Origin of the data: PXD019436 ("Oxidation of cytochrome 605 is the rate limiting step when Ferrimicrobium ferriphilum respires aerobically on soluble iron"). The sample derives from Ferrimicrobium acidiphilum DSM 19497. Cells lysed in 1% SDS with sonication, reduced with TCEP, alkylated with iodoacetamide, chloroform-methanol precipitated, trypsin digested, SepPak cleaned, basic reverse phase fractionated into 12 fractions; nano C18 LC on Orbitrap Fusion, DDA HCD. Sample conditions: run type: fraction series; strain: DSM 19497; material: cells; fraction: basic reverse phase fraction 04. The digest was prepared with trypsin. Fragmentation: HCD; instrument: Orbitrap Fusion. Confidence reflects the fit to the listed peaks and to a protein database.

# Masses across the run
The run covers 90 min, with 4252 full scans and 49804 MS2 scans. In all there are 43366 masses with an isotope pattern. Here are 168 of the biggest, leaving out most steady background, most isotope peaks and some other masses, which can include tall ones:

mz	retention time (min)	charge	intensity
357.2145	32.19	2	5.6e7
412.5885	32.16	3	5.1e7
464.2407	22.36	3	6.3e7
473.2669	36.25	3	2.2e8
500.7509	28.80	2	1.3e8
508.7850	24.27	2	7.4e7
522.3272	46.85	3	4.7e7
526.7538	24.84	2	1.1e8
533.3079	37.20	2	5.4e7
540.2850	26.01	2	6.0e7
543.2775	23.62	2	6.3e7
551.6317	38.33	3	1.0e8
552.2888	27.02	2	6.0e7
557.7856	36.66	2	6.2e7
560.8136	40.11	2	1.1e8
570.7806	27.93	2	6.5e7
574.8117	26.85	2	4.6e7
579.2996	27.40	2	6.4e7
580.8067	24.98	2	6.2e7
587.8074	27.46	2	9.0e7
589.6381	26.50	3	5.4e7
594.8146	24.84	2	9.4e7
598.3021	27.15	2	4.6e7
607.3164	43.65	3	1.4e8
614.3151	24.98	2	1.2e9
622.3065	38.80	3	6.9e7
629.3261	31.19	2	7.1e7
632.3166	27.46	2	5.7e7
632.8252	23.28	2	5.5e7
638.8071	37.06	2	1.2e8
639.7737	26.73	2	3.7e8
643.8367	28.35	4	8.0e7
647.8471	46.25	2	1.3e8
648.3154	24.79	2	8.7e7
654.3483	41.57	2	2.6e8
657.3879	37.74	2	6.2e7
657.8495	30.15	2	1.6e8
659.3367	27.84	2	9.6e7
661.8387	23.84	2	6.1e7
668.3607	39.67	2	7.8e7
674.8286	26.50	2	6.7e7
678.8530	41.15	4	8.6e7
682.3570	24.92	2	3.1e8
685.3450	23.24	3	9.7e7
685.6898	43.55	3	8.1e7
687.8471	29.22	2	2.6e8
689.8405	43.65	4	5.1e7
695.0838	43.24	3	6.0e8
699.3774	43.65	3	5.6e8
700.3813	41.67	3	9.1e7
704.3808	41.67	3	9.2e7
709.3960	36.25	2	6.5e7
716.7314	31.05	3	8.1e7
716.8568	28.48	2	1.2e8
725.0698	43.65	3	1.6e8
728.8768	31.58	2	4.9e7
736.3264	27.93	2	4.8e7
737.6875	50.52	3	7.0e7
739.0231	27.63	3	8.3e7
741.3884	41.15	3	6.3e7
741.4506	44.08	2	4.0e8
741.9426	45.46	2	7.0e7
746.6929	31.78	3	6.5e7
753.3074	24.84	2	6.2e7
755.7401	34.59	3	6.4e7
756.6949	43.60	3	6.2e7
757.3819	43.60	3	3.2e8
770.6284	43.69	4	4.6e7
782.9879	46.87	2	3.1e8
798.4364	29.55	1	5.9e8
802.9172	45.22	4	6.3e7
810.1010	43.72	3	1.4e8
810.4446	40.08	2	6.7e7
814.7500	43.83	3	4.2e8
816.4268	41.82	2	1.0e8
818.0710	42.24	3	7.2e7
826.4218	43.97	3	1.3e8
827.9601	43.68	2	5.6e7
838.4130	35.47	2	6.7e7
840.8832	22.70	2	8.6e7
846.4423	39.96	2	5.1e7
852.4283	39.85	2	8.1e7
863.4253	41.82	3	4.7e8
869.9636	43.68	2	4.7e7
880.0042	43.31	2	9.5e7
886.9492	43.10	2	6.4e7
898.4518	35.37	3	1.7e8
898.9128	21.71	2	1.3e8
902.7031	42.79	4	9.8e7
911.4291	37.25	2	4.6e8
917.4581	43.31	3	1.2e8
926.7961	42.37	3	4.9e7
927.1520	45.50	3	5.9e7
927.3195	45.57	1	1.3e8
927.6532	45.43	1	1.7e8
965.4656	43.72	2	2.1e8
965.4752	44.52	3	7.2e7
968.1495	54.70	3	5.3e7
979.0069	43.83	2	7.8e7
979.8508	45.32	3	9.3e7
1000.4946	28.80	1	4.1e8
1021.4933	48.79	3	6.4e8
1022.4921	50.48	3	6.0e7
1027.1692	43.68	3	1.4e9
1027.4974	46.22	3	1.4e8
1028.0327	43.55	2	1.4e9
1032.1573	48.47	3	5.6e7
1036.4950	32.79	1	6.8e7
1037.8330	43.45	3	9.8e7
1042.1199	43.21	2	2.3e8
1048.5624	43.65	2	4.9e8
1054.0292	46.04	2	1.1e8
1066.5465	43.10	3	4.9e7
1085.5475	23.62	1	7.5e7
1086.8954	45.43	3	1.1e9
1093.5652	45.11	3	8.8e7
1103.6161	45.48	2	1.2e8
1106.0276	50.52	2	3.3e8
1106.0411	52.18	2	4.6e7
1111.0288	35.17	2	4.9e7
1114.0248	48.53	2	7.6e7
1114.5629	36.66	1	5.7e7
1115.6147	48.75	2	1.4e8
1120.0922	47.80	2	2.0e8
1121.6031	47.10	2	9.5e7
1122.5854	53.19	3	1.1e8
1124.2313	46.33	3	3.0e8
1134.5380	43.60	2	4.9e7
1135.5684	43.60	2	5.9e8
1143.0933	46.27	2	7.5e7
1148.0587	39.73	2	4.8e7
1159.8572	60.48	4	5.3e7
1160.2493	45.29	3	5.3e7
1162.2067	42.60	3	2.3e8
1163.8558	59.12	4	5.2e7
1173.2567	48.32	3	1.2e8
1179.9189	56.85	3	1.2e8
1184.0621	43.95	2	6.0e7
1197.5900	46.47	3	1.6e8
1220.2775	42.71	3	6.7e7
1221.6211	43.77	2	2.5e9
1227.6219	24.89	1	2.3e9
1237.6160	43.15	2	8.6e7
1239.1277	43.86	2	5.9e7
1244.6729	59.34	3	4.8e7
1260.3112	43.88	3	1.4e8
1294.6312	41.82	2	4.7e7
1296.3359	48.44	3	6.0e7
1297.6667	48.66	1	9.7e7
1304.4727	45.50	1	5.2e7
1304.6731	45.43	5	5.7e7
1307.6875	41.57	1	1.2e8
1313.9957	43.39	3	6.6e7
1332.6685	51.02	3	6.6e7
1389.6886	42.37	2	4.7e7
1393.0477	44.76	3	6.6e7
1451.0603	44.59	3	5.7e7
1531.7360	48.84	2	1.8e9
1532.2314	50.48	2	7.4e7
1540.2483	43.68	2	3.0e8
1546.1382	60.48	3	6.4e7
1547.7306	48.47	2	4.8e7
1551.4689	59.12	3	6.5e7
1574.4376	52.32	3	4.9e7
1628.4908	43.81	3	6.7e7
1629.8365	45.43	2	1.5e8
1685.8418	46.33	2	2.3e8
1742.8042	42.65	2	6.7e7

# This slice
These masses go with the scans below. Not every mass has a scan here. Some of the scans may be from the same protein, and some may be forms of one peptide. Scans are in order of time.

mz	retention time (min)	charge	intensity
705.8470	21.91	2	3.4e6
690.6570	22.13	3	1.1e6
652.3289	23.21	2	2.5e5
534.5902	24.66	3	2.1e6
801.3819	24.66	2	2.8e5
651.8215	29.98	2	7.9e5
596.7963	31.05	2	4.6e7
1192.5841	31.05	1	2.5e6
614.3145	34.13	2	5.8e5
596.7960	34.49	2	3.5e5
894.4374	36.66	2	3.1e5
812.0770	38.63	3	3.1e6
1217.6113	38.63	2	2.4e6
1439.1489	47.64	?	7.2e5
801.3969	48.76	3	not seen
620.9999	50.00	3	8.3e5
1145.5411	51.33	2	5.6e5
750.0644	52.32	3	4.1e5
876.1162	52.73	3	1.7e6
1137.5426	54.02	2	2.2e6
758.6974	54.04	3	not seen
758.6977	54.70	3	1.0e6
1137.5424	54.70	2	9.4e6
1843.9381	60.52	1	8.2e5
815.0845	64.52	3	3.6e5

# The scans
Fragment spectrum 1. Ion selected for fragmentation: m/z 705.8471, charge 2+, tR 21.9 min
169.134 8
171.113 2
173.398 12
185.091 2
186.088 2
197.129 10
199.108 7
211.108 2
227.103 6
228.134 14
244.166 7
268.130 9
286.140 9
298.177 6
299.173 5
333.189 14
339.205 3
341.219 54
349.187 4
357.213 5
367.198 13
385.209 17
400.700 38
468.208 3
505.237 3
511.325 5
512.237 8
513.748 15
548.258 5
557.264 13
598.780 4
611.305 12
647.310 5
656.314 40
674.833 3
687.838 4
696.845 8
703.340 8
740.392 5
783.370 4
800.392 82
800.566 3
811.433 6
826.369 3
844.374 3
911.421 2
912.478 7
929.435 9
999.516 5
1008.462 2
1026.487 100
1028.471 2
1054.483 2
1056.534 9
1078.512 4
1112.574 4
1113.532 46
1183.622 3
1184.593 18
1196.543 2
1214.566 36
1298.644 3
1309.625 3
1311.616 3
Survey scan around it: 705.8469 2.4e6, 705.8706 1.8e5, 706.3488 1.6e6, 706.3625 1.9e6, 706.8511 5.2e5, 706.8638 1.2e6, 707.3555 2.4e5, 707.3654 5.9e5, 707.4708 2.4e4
Peptide: VPTSPEPPTGDTGR
Certainty: very strong, 99%
Alternatives: -
Source protein: Uncharacterized protein (FEAC_26810, A0A0D8FRK3)
Ions assigned: 1026.487 is y(10), 800.392 is y(8), 656.314 is y(13)++, 400.700 is y(8)++, 1214.566 is y(12), 385.209 is b(4), 513.748 is y(10)++, 333.189 is y(3), 367.198 is b(4)-H2O, 557.264 is y(11)++, 611.305 is b(6), 197.129 is b(2), 286.140 is int(PTS), 929.435 is y(9), 268.130 is int(PTS-H2O), 512.237 is int(PTSPE), 169.134 is a(2), 703.340 is y(7), 696.845 is precursor-H2O++, 199.108 is int(PT), 298.177 is b(3), 227.103 is int(PE), 357.213 is a(4), 548.258 is y(11)-H2O++, 647.310 is y(13)-H2O++, 598.780 is y(12)-H2O++, 1078.512 is b(11), 783.370 is y(8)-NH3, 1311.616 is y(13), 468.208 is int(PPTGD), 505.237 is y(5), 171.113 is int(PT-CO), 911.421 is y(9)-H2O, 185.091 is int(SP)

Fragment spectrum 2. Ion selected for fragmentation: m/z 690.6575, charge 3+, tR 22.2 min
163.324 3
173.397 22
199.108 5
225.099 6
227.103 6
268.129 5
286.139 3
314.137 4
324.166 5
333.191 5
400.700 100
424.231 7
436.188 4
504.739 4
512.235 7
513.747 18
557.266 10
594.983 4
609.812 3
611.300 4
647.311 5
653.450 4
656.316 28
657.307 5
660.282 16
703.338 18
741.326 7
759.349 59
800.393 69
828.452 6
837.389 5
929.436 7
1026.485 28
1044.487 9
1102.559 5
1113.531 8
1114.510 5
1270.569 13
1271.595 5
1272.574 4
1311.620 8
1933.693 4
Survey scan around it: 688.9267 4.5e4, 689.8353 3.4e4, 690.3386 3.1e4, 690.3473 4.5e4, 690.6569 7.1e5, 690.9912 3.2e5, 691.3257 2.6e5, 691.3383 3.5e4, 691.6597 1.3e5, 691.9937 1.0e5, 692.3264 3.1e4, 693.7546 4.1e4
Relative to scan 1, this peptide measures about 659.27 Da heavier. The peaks in common include that scan's y(8), y(8)++, y(9), y(10), y(10)++, y(11)++, y(13) and y(13)++. Shifted by that mass: scan 1's b(4) to 1044.487 (b(10) here), b(6) to 1270.569 (b(12) here).
Peptide: SHVGC(triox)KVPTSPEPPTGDTGR
Certainty: moderate, 75%
Alternatives: anything else [very weak, 25%]
Source protein: Uncharacterized protein (FEAC_26810, A0A0D8FRK3), if the peptide is right
Ions assigned: 400.700 is y(8)++, 800.393 is y(8), 759.349 is b(7), 1026.485 is y(10), 656.316 is y(13)++, 513.747 is y(10)++, 703.338 is y(7), 660.282 is b(6), 1270.569 is b(12), 557.266 is y(11)++, 1044.487 is b(10), 1113.531 is y(11), 1311.620 is y(13), 512.235 is int(PTSPE), 929.436 is y(9), 225.099 is b(2), 227.103 is int(PE), 324.166 is b(3), 333.191 is y(3), 268.129 is int(PTS-H2O), 647.311 is y(13)-H2O++, 199.108 is int(PT), 436.188 is int(VGC(triox)K), 504.739 is y(10)-H2O++, 314.137 is int(SPE), 286.139 is int(PTS)

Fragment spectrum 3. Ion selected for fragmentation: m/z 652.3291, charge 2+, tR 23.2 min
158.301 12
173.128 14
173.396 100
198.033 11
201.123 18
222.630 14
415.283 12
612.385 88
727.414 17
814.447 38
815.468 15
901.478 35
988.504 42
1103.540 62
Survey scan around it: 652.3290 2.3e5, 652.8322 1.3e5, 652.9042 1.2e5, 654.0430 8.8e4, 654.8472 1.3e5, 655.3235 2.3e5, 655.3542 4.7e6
Peptide: VTDSSSDPVAAVR
Certainty: very strong, 99%
Alternatives: -
Source protein: Putative metallo-hydrolase (FEAC_03050, A0A0D8FXE0)
Ions assigned: 612.385 is y(6), 1103.540 is y(11), 988.504 is y(10), 814.447 is y(8), 901.478 is y(9), 201.123 is b(2), 727.414 is y(7), 173.128 is a(2)

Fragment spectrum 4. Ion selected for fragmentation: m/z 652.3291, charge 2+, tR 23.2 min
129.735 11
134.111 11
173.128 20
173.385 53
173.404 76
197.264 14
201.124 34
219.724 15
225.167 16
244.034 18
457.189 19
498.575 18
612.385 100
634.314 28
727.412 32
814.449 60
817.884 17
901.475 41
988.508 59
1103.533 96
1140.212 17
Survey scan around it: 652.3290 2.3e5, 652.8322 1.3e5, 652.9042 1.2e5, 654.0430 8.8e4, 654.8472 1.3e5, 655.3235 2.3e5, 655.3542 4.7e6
Same precursor as scan 3 and at about the same time. Shared peaks include scan 3's b(2), y(6), y(7), y(8), y(9), y(10) and y(11).
Peptide: VTDSSSDPVAAVR
Certainty: very strong, 99%
Alternatives: -
Source protein: Putative metallo-hydrolase (FEAC_03050, A0A0D8FXE0)
Ions assigned: 612.385 is y(6), 1103.533 is y(11), 814.449 is y(8), 988.508 is y(10), 901.475 is y(9), 201.124 is b(2), 727.412 is y(7), 173.128 is a(2)

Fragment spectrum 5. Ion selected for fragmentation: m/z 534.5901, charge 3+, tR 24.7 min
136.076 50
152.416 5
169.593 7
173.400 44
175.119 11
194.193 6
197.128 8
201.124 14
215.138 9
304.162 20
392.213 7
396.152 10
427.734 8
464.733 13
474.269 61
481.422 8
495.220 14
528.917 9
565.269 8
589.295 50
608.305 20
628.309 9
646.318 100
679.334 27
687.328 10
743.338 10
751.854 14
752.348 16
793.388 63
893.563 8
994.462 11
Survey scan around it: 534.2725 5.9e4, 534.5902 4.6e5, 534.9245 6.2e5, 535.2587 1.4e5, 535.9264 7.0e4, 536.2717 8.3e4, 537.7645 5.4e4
Peptide: VEEHIANYGDGIER
Certainty: very strong, 99%
Alternatives: -
Source protein: Glutamine synthetase (glnII, A0A0D8FUH5)
Ions assigned: 646.318 is y(6), 793.388 is b(7), 474.269 is y(4), 589.295 is y(5), 136.076 is imm Y, 608.305 is b(5), 304.162 is y(2), 751.854 is y(13)++, 201.124 is a(2), 495.220 is b(4), 175.119 is y(1), 994.462 is y(9), 396.152 is int(EEH), 687.328 is y(12)++, 743.338 is y(13)-NH3++, 628.309 is y(6)-H2O, 528.917 is precursor-NH3+++

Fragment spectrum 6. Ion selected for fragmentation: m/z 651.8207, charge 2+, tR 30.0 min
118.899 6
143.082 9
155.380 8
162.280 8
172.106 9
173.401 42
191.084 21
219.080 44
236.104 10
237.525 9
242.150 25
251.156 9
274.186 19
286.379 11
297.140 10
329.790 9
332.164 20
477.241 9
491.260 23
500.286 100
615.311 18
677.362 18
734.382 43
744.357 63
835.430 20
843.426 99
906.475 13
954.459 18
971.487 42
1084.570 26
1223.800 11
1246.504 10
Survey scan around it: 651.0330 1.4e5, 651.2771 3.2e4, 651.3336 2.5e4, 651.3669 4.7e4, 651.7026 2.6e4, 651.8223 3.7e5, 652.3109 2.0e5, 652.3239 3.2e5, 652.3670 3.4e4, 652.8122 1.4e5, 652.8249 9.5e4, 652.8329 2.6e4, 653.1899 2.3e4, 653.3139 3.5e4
Peptide: SMLQVEDPEVR
Certainty: very strong, 99%
Alternatives: -
Source protein: Shikimate dehydrogenase (NADP(+)) (aroE, A0A0D8FXQ3)
Ions assigned: 500.286 is y(4), 843.426 is y(7), 744.357 is y(6), 219.080 is b(2), 971.487 is y(8), 1084.570 is y(9), 242.150 is int(LQ), 191.084 is a(2), 332.164 is b(3), 274.186 is y(2), 954.459 is y(8)-NH3, 615.311 is y(5), 477.241 is y(8)-H2O++

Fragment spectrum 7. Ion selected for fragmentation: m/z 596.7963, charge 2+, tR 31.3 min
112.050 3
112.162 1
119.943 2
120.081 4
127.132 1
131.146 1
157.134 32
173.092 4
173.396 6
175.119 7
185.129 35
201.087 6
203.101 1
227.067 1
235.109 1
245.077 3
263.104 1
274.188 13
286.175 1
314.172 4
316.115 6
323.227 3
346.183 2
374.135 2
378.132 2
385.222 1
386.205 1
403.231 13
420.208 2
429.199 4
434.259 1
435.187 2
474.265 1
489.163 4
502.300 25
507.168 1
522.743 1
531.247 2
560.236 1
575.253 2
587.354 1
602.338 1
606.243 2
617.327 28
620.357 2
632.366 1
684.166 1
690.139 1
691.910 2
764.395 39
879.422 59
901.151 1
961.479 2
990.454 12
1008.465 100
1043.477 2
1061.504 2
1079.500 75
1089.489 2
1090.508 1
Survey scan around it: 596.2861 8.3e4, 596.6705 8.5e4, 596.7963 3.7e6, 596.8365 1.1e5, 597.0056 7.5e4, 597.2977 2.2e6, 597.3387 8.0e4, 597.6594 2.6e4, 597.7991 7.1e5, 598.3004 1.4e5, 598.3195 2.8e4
Peptide: IAEDFDVEVR
Certainty: very strong, 99%
Alternatives: -
Source protein: Glutamine synthetase (glnII, A0A0D8FUH5)
Ions assigned: 1008.465 is y(8), 1079.500 is y(9), 879.422 is y(7), 764.395 is y(6), 185.129 is b(2), 157.134 is a(2), 617.327 is y(5), 502.300 is y(4), 274.188 is y(2), 403.231 is y(3), 990.454 is y(8)-H2O, 175.119 is y(1), 316.115 is int(AED), 201.087 is int(AE), 429.199 is b(4), 173.092 is int(AE-CO), 120.081 is imm F, 314.172 is b(3), 245.077 is int(ED), 531.247 is y(9)-H2O++, 378.132 is int(DFD), 386.205 is y(3)-NH3, 227.067 is int(ED-H2O), 385.222 is y(3)-H2O, 263.104 is int(DF), 235.109 is int(DF-CO), 286.175 is a(3)

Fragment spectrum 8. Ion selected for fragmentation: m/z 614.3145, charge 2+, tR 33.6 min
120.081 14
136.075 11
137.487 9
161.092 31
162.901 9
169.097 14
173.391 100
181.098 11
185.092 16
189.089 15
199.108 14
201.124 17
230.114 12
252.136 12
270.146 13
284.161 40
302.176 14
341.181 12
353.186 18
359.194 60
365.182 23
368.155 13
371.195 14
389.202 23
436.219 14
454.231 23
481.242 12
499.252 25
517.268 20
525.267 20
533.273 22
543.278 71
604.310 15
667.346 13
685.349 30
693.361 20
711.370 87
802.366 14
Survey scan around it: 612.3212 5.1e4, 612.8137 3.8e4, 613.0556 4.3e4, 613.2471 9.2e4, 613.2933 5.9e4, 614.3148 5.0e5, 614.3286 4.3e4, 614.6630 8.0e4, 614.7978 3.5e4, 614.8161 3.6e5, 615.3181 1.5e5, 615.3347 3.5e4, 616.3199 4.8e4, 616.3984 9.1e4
Peptide: no peptide assigned

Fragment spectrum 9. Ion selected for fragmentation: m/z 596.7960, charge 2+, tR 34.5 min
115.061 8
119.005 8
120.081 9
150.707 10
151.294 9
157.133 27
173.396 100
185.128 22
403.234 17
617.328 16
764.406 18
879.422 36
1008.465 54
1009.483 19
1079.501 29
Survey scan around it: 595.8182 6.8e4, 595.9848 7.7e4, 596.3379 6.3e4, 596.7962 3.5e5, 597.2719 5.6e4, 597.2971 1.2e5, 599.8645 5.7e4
The same precursor as scan 7, but 3 min later. Shared peaks include that scan's b(2), y(3), y(5), y(6), y(7), y(8) and y(9).
Peptide: IAEDFDVEVR
Certainty: very strong, 99%
Alternatives: -
Source protein: Glutamine synthetase (glnII, A0A0D8FUH5)
Ions assigned: 1008.465 is y(8), 879.422 is y(7), 1079.501 is y(9), 157.133 is a(2), 185.128 is b(2), 764.406 is y(6), 403.234 is y(3), 617.328 is y(5), 120.081 is imm F

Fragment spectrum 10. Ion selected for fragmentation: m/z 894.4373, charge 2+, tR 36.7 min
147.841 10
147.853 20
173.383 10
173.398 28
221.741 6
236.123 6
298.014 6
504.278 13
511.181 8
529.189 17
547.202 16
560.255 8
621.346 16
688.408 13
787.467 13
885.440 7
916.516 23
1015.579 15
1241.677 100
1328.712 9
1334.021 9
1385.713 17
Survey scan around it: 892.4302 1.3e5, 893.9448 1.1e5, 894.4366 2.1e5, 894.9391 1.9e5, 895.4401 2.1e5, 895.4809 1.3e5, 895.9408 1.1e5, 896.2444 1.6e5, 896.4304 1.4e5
Peptide: EGDTGSPEVQ(deam)VAILTDR
Certainty: very strong, 99%
Alternatives: -
Source protein: Small ribosomal subunit protein uS15 (rpsO, A0A0D8FVU7)
Ions assigned: 1241.677 is y(11), 916.516 is y(8), 1385.713 is y(13), 529.189 is b(6)-H2O, 621.346 is y(11)++, 547.202 is b(6), 1015.579 is y(9), 688.408 is y(6), 787.467 is y(7), 504.278 is y(4), 1328.712 is y(12), 885.440 is precursor-H2O++

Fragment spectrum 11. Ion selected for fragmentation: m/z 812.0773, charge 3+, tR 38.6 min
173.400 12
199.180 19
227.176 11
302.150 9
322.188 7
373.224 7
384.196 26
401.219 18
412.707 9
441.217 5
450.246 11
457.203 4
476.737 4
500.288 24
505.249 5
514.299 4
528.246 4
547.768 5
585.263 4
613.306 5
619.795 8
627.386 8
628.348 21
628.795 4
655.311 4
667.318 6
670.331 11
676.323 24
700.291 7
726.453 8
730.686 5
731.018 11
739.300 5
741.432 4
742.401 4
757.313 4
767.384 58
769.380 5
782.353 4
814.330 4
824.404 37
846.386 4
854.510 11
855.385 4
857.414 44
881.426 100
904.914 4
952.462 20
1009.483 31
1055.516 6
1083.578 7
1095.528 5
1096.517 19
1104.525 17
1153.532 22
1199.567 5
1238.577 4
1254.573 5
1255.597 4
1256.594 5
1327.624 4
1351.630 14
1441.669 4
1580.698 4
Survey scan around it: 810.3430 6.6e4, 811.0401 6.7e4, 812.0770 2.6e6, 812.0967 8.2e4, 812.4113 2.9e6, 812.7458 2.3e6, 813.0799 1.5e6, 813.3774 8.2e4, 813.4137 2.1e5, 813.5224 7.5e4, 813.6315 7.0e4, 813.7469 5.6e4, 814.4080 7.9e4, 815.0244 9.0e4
Peptide: IIPGFVVQGGDPTGSGAGGPGYQFR
Certainty: very strong, 99%
Alternatives: -
Source protein: Peptidyl-prolyl cis-trans isomerase (ppiB, A0A0D8FWD5)
Ions assigned: 881.426 is y(8), 767.384 is y(6), 824.404 is y(7), 1009.483 is y(10), 384.196 is y(6)++, 676.323 is y(14)++, 500.288 is int(PGFVV), 1153.532 is y(12), 628.348 is int(PGFVVQ), 952.462 is y(9), 199.180 is a(2), 1096.517 is y(11), 401.219 is int(PGFV), 1104.525 is y(23)++, 1351.630 is y(14), 670.331 is y(5), 450.246 is y(3), 854.510 is b(8), 227.176 is b(2), 412.707 is y(7)++, 302.150 is int(PGF), 726.453 is b(7), 627.386 is b(6), 1083.578 is b(11), 322.188 is y(2), 667.318 is y(14)-H2O++, 1095.528 is y(23)-H2O++, 613.306 is y(4), 441.217 is y(8)++, 505.249 is y(10)++, 1254.573 is y(13), 1580.698 is y(17), 476.737 is y(9)++, 782.353 is y(17)-NH3++

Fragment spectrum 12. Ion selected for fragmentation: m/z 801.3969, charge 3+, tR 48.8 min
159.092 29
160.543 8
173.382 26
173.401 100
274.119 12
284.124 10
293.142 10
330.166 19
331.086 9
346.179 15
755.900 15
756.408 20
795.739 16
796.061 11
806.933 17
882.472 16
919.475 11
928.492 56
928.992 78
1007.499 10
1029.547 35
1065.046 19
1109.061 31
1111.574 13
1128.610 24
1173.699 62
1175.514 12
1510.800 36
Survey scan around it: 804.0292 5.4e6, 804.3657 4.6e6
Peptide: WSN(deam)GTPFTPADVVFTFDMLKK
Certainty: strong, 90%
Alternatives: -
Source protein: Oligopeptide-binding protein AppA (appA2, A0A0D8FSY8)
Ions assigned: 928.992 is y(16)++ isotope, 928.492 is y(16)++, 1510.800 is y(13), 1029.547 is y(8), 159.092 is imm W, 1128.610 is y(9), 756.408 is y(13)++ isotope, 1065.046 is y(19)++, 882.472 is y(7), 755.900 is y(13)++, 346.179 is int(TPF), 1111.574 is y(9)-NH3, 1175.514 is b(11), 274.119 is b(2), 919.475 is y(16)-H2O++, 284.124 is int(PAD)

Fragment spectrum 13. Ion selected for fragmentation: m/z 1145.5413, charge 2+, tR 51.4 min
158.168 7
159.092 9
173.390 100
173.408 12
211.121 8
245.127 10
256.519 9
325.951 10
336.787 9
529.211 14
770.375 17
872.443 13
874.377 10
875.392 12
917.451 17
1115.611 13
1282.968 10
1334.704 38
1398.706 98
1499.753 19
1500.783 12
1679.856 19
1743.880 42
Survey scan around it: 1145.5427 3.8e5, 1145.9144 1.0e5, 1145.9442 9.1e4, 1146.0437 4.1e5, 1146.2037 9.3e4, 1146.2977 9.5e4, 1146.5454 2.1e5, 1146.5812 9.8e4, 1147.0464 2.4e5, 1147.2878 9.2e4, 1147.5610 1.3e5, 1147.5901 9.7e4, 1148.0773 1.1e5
Relative to scan 12, the neutral mass is about 112.10 Da lighter. Shifted by that mass, divided by the ion's charge: scan 12's y(7) to 770.375 (y(6) here), y(8) to 917.451 (y(7) here), y(13) to 1398.706 (y(12) here), y(16)++ to 872.443 (y(15)++ here).
Peptide: WSN(deam)GTPFTPADVVFTFDM(ox)LK
Certainty: strong, 90%
Alternatives: -
Source protein: Oligopeptide-binding protein AppA (appA2, A0A0D8FSY8)
Ions assigned: 1398.706 is y(12), 1743.880 is y(15), 1334.704 is y(12)-CH4SO, 1499.753 is y(13), 917.451 is y(7), 770.375 is y(6), 529.211 is b(5)-H2O, 872.443 is y(15)++, 874.377 is b(8)-H2O, 159.092 is imm W

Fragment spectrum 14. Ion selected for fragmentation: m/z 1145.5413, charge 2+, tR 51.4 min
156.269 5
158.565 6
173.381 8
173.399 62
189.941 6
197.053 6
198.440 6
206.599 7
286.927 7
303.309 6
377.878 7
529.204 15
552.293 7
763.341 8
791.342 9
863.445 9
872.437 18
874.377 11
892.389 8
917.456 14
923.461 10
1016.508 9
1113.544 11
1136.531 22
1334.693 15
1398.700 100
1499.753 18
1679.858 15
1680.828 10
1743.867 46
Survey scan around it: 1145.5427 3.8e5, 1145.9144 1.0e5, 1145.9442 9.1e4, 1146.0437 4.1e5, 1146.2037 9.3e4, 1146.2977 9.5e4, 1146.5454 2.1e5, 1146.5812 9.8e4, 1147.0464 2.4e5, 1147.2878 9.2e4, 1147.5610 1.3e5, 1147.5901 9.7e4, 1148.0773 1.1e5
Same precursor as scan 13 and at about the same time. Shared peaks include scan 13's y(7), y(12), y(13), y(15) and y(15)++.
Peptide: WSN(deam)GTPFTPADVVFTFDM(ox)LK
Certainty: strong, 90%
Alternatives: -
Source protein: Oligopeptide-binding protein AppA (appA2, A0A0D8FSY8)
Ions assigned: 1398.700 is y(12), 1743.867 is y(15), 1136.531 is precursor-H2O++, 1499.753 is y(13), 872.437 is y(15)++, 529.204 is b(5)-H2O, 917.456 is y(7), 1113.544 is precursor-CH4SO++, 874.377 is b(8)-H2O, 791.342 is b(7), 1016.508 is y(8), 863.445 is y(15)-H2O++, 763.341 is a(7), 892.389 is b(8)

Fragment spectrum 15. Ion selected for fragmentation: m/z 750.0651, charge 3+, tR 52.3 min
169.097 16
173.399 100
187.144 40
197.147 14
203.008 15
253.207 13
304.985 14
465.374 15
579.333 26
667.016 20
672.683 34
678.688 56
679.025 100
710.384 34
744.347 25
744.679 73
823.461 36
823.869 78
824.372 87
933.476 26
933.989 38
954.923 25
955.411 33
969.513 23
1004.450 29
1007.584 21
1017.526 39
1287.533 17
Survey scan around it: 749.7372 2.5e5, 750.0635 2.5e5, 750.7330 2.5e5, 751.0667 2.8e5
Peptide: TLPATWDDDLLAILMHVRPA
Certainty: strong, 90%
Alternatives: -
Source protein: Oligopeptide-binding protein AppA (appA2, A0A0D8FSY8)
Ions assigned: 679.025 is y(18)+++ isotope, 678.688 is y(18)+++, 187.144 is a(2), 1017.526 is y(18)++, 823.461 is y(7), 710.384 is y(6), 579.333 is y(5), 933.476 is y(16)++, 1007.584 is y(9), 169.097 is y(2)-H2O

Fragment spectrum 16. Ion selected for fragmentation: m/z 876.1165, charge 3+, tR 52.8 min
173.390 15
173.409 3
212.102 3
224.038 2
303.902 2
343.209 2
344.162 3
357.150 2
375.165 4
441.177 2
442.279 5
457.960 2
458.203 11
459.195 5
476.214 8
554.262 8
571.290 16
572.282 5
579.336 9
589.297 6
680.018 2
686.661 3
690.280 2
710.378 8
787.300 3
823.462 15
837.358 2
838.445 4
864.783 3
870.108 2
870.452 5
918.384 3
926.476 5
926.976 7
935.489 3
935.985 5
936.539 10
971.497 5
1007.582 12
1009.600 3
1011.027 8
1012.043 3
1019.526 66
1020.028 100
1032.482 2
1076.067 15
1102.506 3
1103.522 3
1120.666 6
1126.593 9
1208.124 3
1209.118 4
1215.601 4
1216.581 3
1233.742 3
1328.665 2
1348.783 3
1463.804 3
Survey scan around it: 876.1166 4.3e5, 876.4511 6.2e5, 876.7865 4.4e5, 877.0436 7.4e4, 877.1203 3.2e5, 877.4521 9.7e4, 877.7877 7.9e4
Relative to scan 15, the neutral mass is about 378.15 Da heavier. Recurring here: that scan's y(5), y(6), y(7) and y(9).
Peptide: NPYTLPATW(kyn)DDDLLAILMHVRPA
Certainty: strong, 85%
Alternatives: anything else [very weak, 15%]
Source protein: Oligopeptide-binding protein AppA (appA2, A0A0D8FSY8)
Ions assigned: 1020.028 is y(18)++ isotope, 1019.526 is y(18)++, 571.290 is b(5)-H2O, 1076.067 is y(19)++, 823.462 is y(7), 1007.582 is y(9), 458.203 is b(4)-H2O, 936.539 is y(8), 1126.593 is y(20)++, 579.336 is y(5), 476.214 is b(4), 710.378 is y(6), 926.976 is y(16)-NH3++, 589.297 is b(5), 1120.666 is y(10), 935.985 is y(16)++ isotope, 926.476 is y(16)-H2O++, 442.279 is y(4), 375.165 is b(3), 212.102 is b(2), 1463.804 is y(13), 1208.124 is y(21)++, 1233.742 is y(11), 1348.783 is y(12), 935.489 is y(16)++, 870.108 is precursor-H2O+++, 343.209 is y(3)

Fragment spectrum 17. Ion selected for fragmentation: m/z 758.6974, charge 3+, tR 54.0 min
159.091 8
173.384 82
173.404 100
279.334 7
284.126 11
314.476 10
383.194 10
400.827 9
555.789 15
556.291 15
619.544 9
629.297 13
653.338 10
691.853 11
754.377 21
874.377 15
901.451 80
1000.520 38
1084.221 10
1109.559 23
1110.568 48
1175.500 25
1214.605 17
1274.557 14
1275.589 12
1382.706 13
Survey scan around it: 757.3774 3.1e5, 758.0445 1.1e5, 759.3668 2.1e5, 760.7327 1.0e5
Against scan 13, this peptide measures about 16.00 Da lighter. Moved by the same mass: scan 13's y(6) to 754.377, y(7) to 901.451, y(12) to 1382.706.
Peptide: WSN(deam)GTPFTPADVVFTFDMLK
Certainty: strong, 90%
Alternatives: -
Source protein: Oligopeptide-binding protein AppA (appA2, A0A0D8FSY8)
Ions assigned: 901.451 is y(7), 1000.520 is y(8), 1175.500 is b(11), 754.377 is y(6), 1214.605 is y(10), 874.377 is b(8)-H2O, 1274.557 is b(12), 629.297 is int(PFTPAD), 1382.706 is y(12), 691.853 is y(12)++, 284.126 is int(PAD), 383.194 is int(PADV), 653.338 is y(5), 159.091 is imm W

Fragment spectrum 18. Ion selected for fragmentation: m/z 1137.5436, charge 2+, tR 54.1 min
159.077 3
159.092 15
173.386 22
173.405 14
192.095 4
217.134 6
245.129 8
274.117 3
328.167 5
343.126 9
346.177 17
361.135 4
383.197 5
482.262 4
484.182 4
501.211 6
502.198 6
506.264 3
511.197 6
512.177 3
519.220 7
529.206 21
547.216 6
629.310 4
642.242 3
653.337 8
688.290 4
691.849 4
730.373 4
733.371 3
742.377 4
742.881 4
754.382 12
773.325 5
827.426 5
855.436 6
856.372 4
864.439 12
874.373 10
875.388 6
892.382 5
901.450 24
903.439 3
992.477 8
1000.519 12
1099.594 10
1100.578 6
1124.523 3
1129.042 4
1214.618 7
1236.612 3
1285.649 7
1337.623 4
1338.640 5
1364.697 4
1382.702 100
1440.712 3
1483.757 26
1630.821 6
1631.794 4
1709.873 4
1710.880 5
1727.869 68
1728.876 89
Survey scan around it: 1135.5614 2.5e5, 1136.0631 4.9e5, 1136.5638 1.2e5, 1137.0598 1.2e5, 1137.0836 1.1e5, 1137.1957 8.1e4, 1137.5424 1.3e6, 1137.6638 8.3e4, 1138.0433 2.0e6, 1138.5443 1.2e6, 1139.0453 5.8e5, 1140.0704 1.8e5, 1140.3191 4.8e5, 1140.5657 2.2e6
Same neutral mass as scan 17, in a different charge state and at about the same time. Shared peaks include that scan's y(5), y(6), y(7), y(8), y(10), y(12) and y(12)++.
Peptide: WSN(deam)GTPFTPADVVFTFDMLK
Certainty: strong, 95%
Alternatives: -
Source protein: Oligopeptide-binding protein AppA (appA2, A0A0D8FSY8)
Ions assigned: 1382.702 is y(12), 1728.876 is y(15) isotope, 1727.869 is y(15), 1483.757 is y(13), 901.450 is y(7), 529.206 is b(5)-H2O, 346.177 is int(TPF), 159.092 is imm W, 1000.519 is y(8), 864.439 is y(15)++, 754.382 is y(6), 874.373 is b(8)-H2O, 1099.594 is y(9), 245.129 is int(PF), 992.477 is y(18)-NH3++, 653.337 is y(5), 519.220 is a(5), 1285.649 is y(11), 1214.618 is y(10), 855.436 is y(15)-H2O++, 1630.821 is y(14), 217.134 is int(PF-CO), 547.216 is b(5), 1710.880 is y(15)-H2O isotope, 892.382 is b(8), 773.325 is b(7)-H2O, 328.167 is int(TPF-H2O), 482.262 is int(PADVV), 742.881 is y(13)++ isotope, 1129.042 is precursor-NH3++, 361.135 is int(SN(deam)GT), 691.849 is y(12)++, 1709.873 is y(15)-H2O, 742.377 is y(13)++, 1364.697 is y(12)-H2O, 274.117 is b(2), 733.371 is y(13)-H2O++, 506.264 is y(4), 159.077 is int(GT)

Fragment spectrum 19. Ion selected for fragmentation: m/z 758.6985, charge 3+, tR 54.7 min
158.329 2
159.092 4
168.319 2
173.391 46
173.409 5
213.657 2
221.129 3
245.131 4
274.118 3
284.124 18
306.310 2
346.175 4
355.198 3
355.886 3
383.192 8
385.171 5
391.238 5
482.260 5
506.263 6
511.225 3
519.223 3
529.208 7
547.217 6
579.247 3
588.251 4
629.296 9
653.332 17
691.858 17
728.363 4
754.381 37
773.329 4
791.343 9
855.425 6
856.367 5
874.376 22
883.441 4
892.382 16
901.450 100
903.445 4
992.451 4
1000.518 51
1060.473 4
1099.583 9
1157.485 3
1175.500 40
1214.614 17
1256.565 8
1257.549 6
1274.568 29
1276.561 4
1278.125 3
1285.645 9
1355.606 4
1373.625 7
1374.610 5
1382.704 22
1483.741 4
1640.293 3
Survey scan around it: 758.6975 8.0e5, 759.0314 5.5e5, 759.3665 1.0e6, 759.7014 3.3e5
Same neutral mass as scan 18, at another charge. Shared peaks include scan 18's y(7), y(8), y(9), y(10), y(11), y(12), y(12)++ and y(13).
Peptide: WSN(deam)GTPFTPADVVFTFDMLK
Certainty: strong, 95%
Alternatives: -
Source protein: Oligopeptide-binding protein AppA (appA2, A0A0D8FSY8)
Ions assigned: 901.450 is y(7), 1000.518 is y(8), 1175.500 is b(11), 754.381 is y(6), 1274.568 is b(12), 1382.704 is y(12), 874.376 is b(8)-H2O, 284.124 is int(PAD), 1214.614 is y(10), 653.332 is y(5), 691.858 is y(12)++, 892.382 is b(8), 1099.583 is y(9), 1285.645 is y(11), 629.296 is int(PFTPAD), 791.343 is b(7), 383.192 is int(PADV), 1256.565 is b(12)-H2O, 1373.625 is b(13), 529.208 is b(5)-H2O, 547.217 is b(5), 1257.549 is b(12)-NH3, 506.263 is y(4), 855.425 is y(15)-H2O++, 385.171 is int(TPAD), 482.260 is int(PADVV), 391.238 is y(3), 883.441 is y(7)-H2O, 773.329 is b(7)-H2O, 346.175 is int(TPF), 159.092 is imm W, 1060.473 is b(10), 1483.741 is y(13), 245.131 is int(PF), 1157.485 is b(11)-H2O, 519.223 is a(5), 274.118 is b(2)

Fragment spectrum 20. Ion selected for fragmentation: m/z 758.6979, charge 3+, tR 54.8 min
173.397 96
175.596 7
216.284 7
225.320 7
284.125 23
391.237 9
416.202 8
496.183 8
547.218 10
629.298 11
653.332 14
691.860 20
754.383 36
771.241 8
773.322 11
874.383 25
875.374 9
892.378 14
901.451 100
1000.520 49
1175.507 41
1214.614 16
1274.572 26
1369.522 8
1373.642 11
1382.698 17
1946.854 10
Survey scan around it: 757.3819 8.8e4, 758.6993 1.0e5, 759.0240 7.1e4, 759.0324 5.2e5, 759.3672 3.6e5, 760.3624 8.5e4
The same neutral mass as scan 18, at another charge. The peaks in common include that scan's b(8), y(5), y(6), y(7), y(8), y(10), y(12) and y(12)++.
Peptide: WSN(deam)GTPFTPADVVFTFDMLK
Certainty: strong, 85%
Alternatives: anything else [very weak, 15%]
Source protein: Oligopeptide-binding protein AppA (appA2, A0A0D8FSY8)
Ions assigned: 901.451 is y(7), 1000.520 is y(8), 1175.507 is b(11), 754.383 is y(6), 1274.572 is b(12), 874.383 is b(8)-H2O, 284.125 is int(PAD), 691.860 is y(12)++, 1382.698 is y(12), 1214.614 is y(10), 653.332 is y(5), 892.378 is b(8), 773.322 is b(7)-H2O, 629.298 is int(PFTPAD), 1373.642 is b(13), 547.218 is b(5), 391.237 is y(3)

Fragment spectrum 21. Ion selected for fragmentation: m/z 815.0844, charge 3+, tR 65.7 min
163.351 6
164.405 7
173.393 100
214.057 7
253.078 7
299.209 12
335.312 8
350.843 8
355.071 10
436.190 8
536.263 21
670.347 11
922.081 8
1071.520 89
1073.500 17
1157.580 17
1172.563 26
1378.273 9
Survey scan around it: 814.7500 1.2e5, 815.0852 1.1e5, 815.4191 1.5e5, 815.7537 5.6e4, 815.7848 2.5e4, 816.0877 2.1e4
Peptide: unknown

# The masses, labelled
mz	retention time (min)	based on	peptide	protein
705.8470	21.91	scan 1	VPTSPEPPTGDTGR	Uncharacterized protein (A0A0D8FRK3)
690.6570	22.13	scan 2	SHVGC(triox)KVPTSPEPPTGDTGR (uncertain)	Uncharacterized protein (A0A0D8FRK3), if the peptide is right
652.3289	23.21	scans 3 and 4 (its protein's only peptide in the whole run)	VTDSSSDPVAAVR	Putative metallo-hydrolase (A0A0D8FXE0) (rests on one peptide)
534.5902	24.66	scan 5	VEEHIANYGDGIER	glnII
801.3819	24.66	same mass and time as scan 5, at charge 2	VEEHIANYGDGIER	glnII
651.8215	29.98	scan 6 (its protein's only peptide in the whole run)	SMLQVEDPEVR	aroE (rests on one peptide)
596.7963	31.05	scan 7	IAEDFDVEVR	glnII
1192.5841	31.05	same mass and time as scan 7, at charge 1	IAEDFDVEVR	glnII
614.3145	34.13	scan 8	unassigned	-
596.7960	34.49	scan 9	IAEDFDVEVR	glnII
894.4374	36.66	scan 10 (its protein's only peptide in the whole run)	EGDTGSPEVQ(deam)VAILTDR	rpsO (rests on one peptide)
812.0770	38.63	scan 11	IIPGFVVQGGDPTGSGAGGPGYQFR	ppiB
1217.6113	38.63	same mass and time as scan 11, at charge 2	IIPGFVVQGGDPTGSGAGGPGYQFR	ppiB
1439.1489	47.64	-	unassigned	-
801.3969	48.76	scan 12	WSN(deam)GTPFTPADVVFTFDMLKK	appA2
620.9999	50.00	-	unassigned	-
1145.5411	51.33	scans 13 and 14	WSN(deam)GTPFTPADVVFTFDM(ox)LK	appA2
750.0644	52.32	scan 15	TLPATWDDDLLAILMHVRPA	appA2
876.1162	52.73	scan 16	NPYTLPATW(kyn)DDDLLAILMHVRPA	appA2
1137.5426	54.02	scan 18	WSN(deam)GTPFTPADVVFTFDMLK	appA2
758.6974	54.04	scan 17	WSN(deam)GTPFTPADVVFTFDMLK	appA2
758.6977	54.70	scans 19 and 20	WSN(deam)GTPFTPADVVFTFDMLK	appA2
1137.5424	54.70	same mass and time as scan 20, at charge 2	WSN(deam)GTPFTPADVVFTFDMLK	appA2
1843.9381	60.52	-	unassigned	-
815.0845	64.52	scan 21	unassigned	-

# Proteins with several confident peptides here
- Scans 5, 7 and 9: 2 peptides of Glutamine synthetase (glnII, A0A0D8FUH5). These scans cover residues 202-211 and 253-266 of its 347 residues.
- Scans 12, 13, 14, 15, 16, 17, 18, 19 and 20: 4 peptides of Oligopeptide-binding protein AppA (appA2, A0A0D8FSY8). These scans cover residues 122-142 and 542-564 of its 564 residues.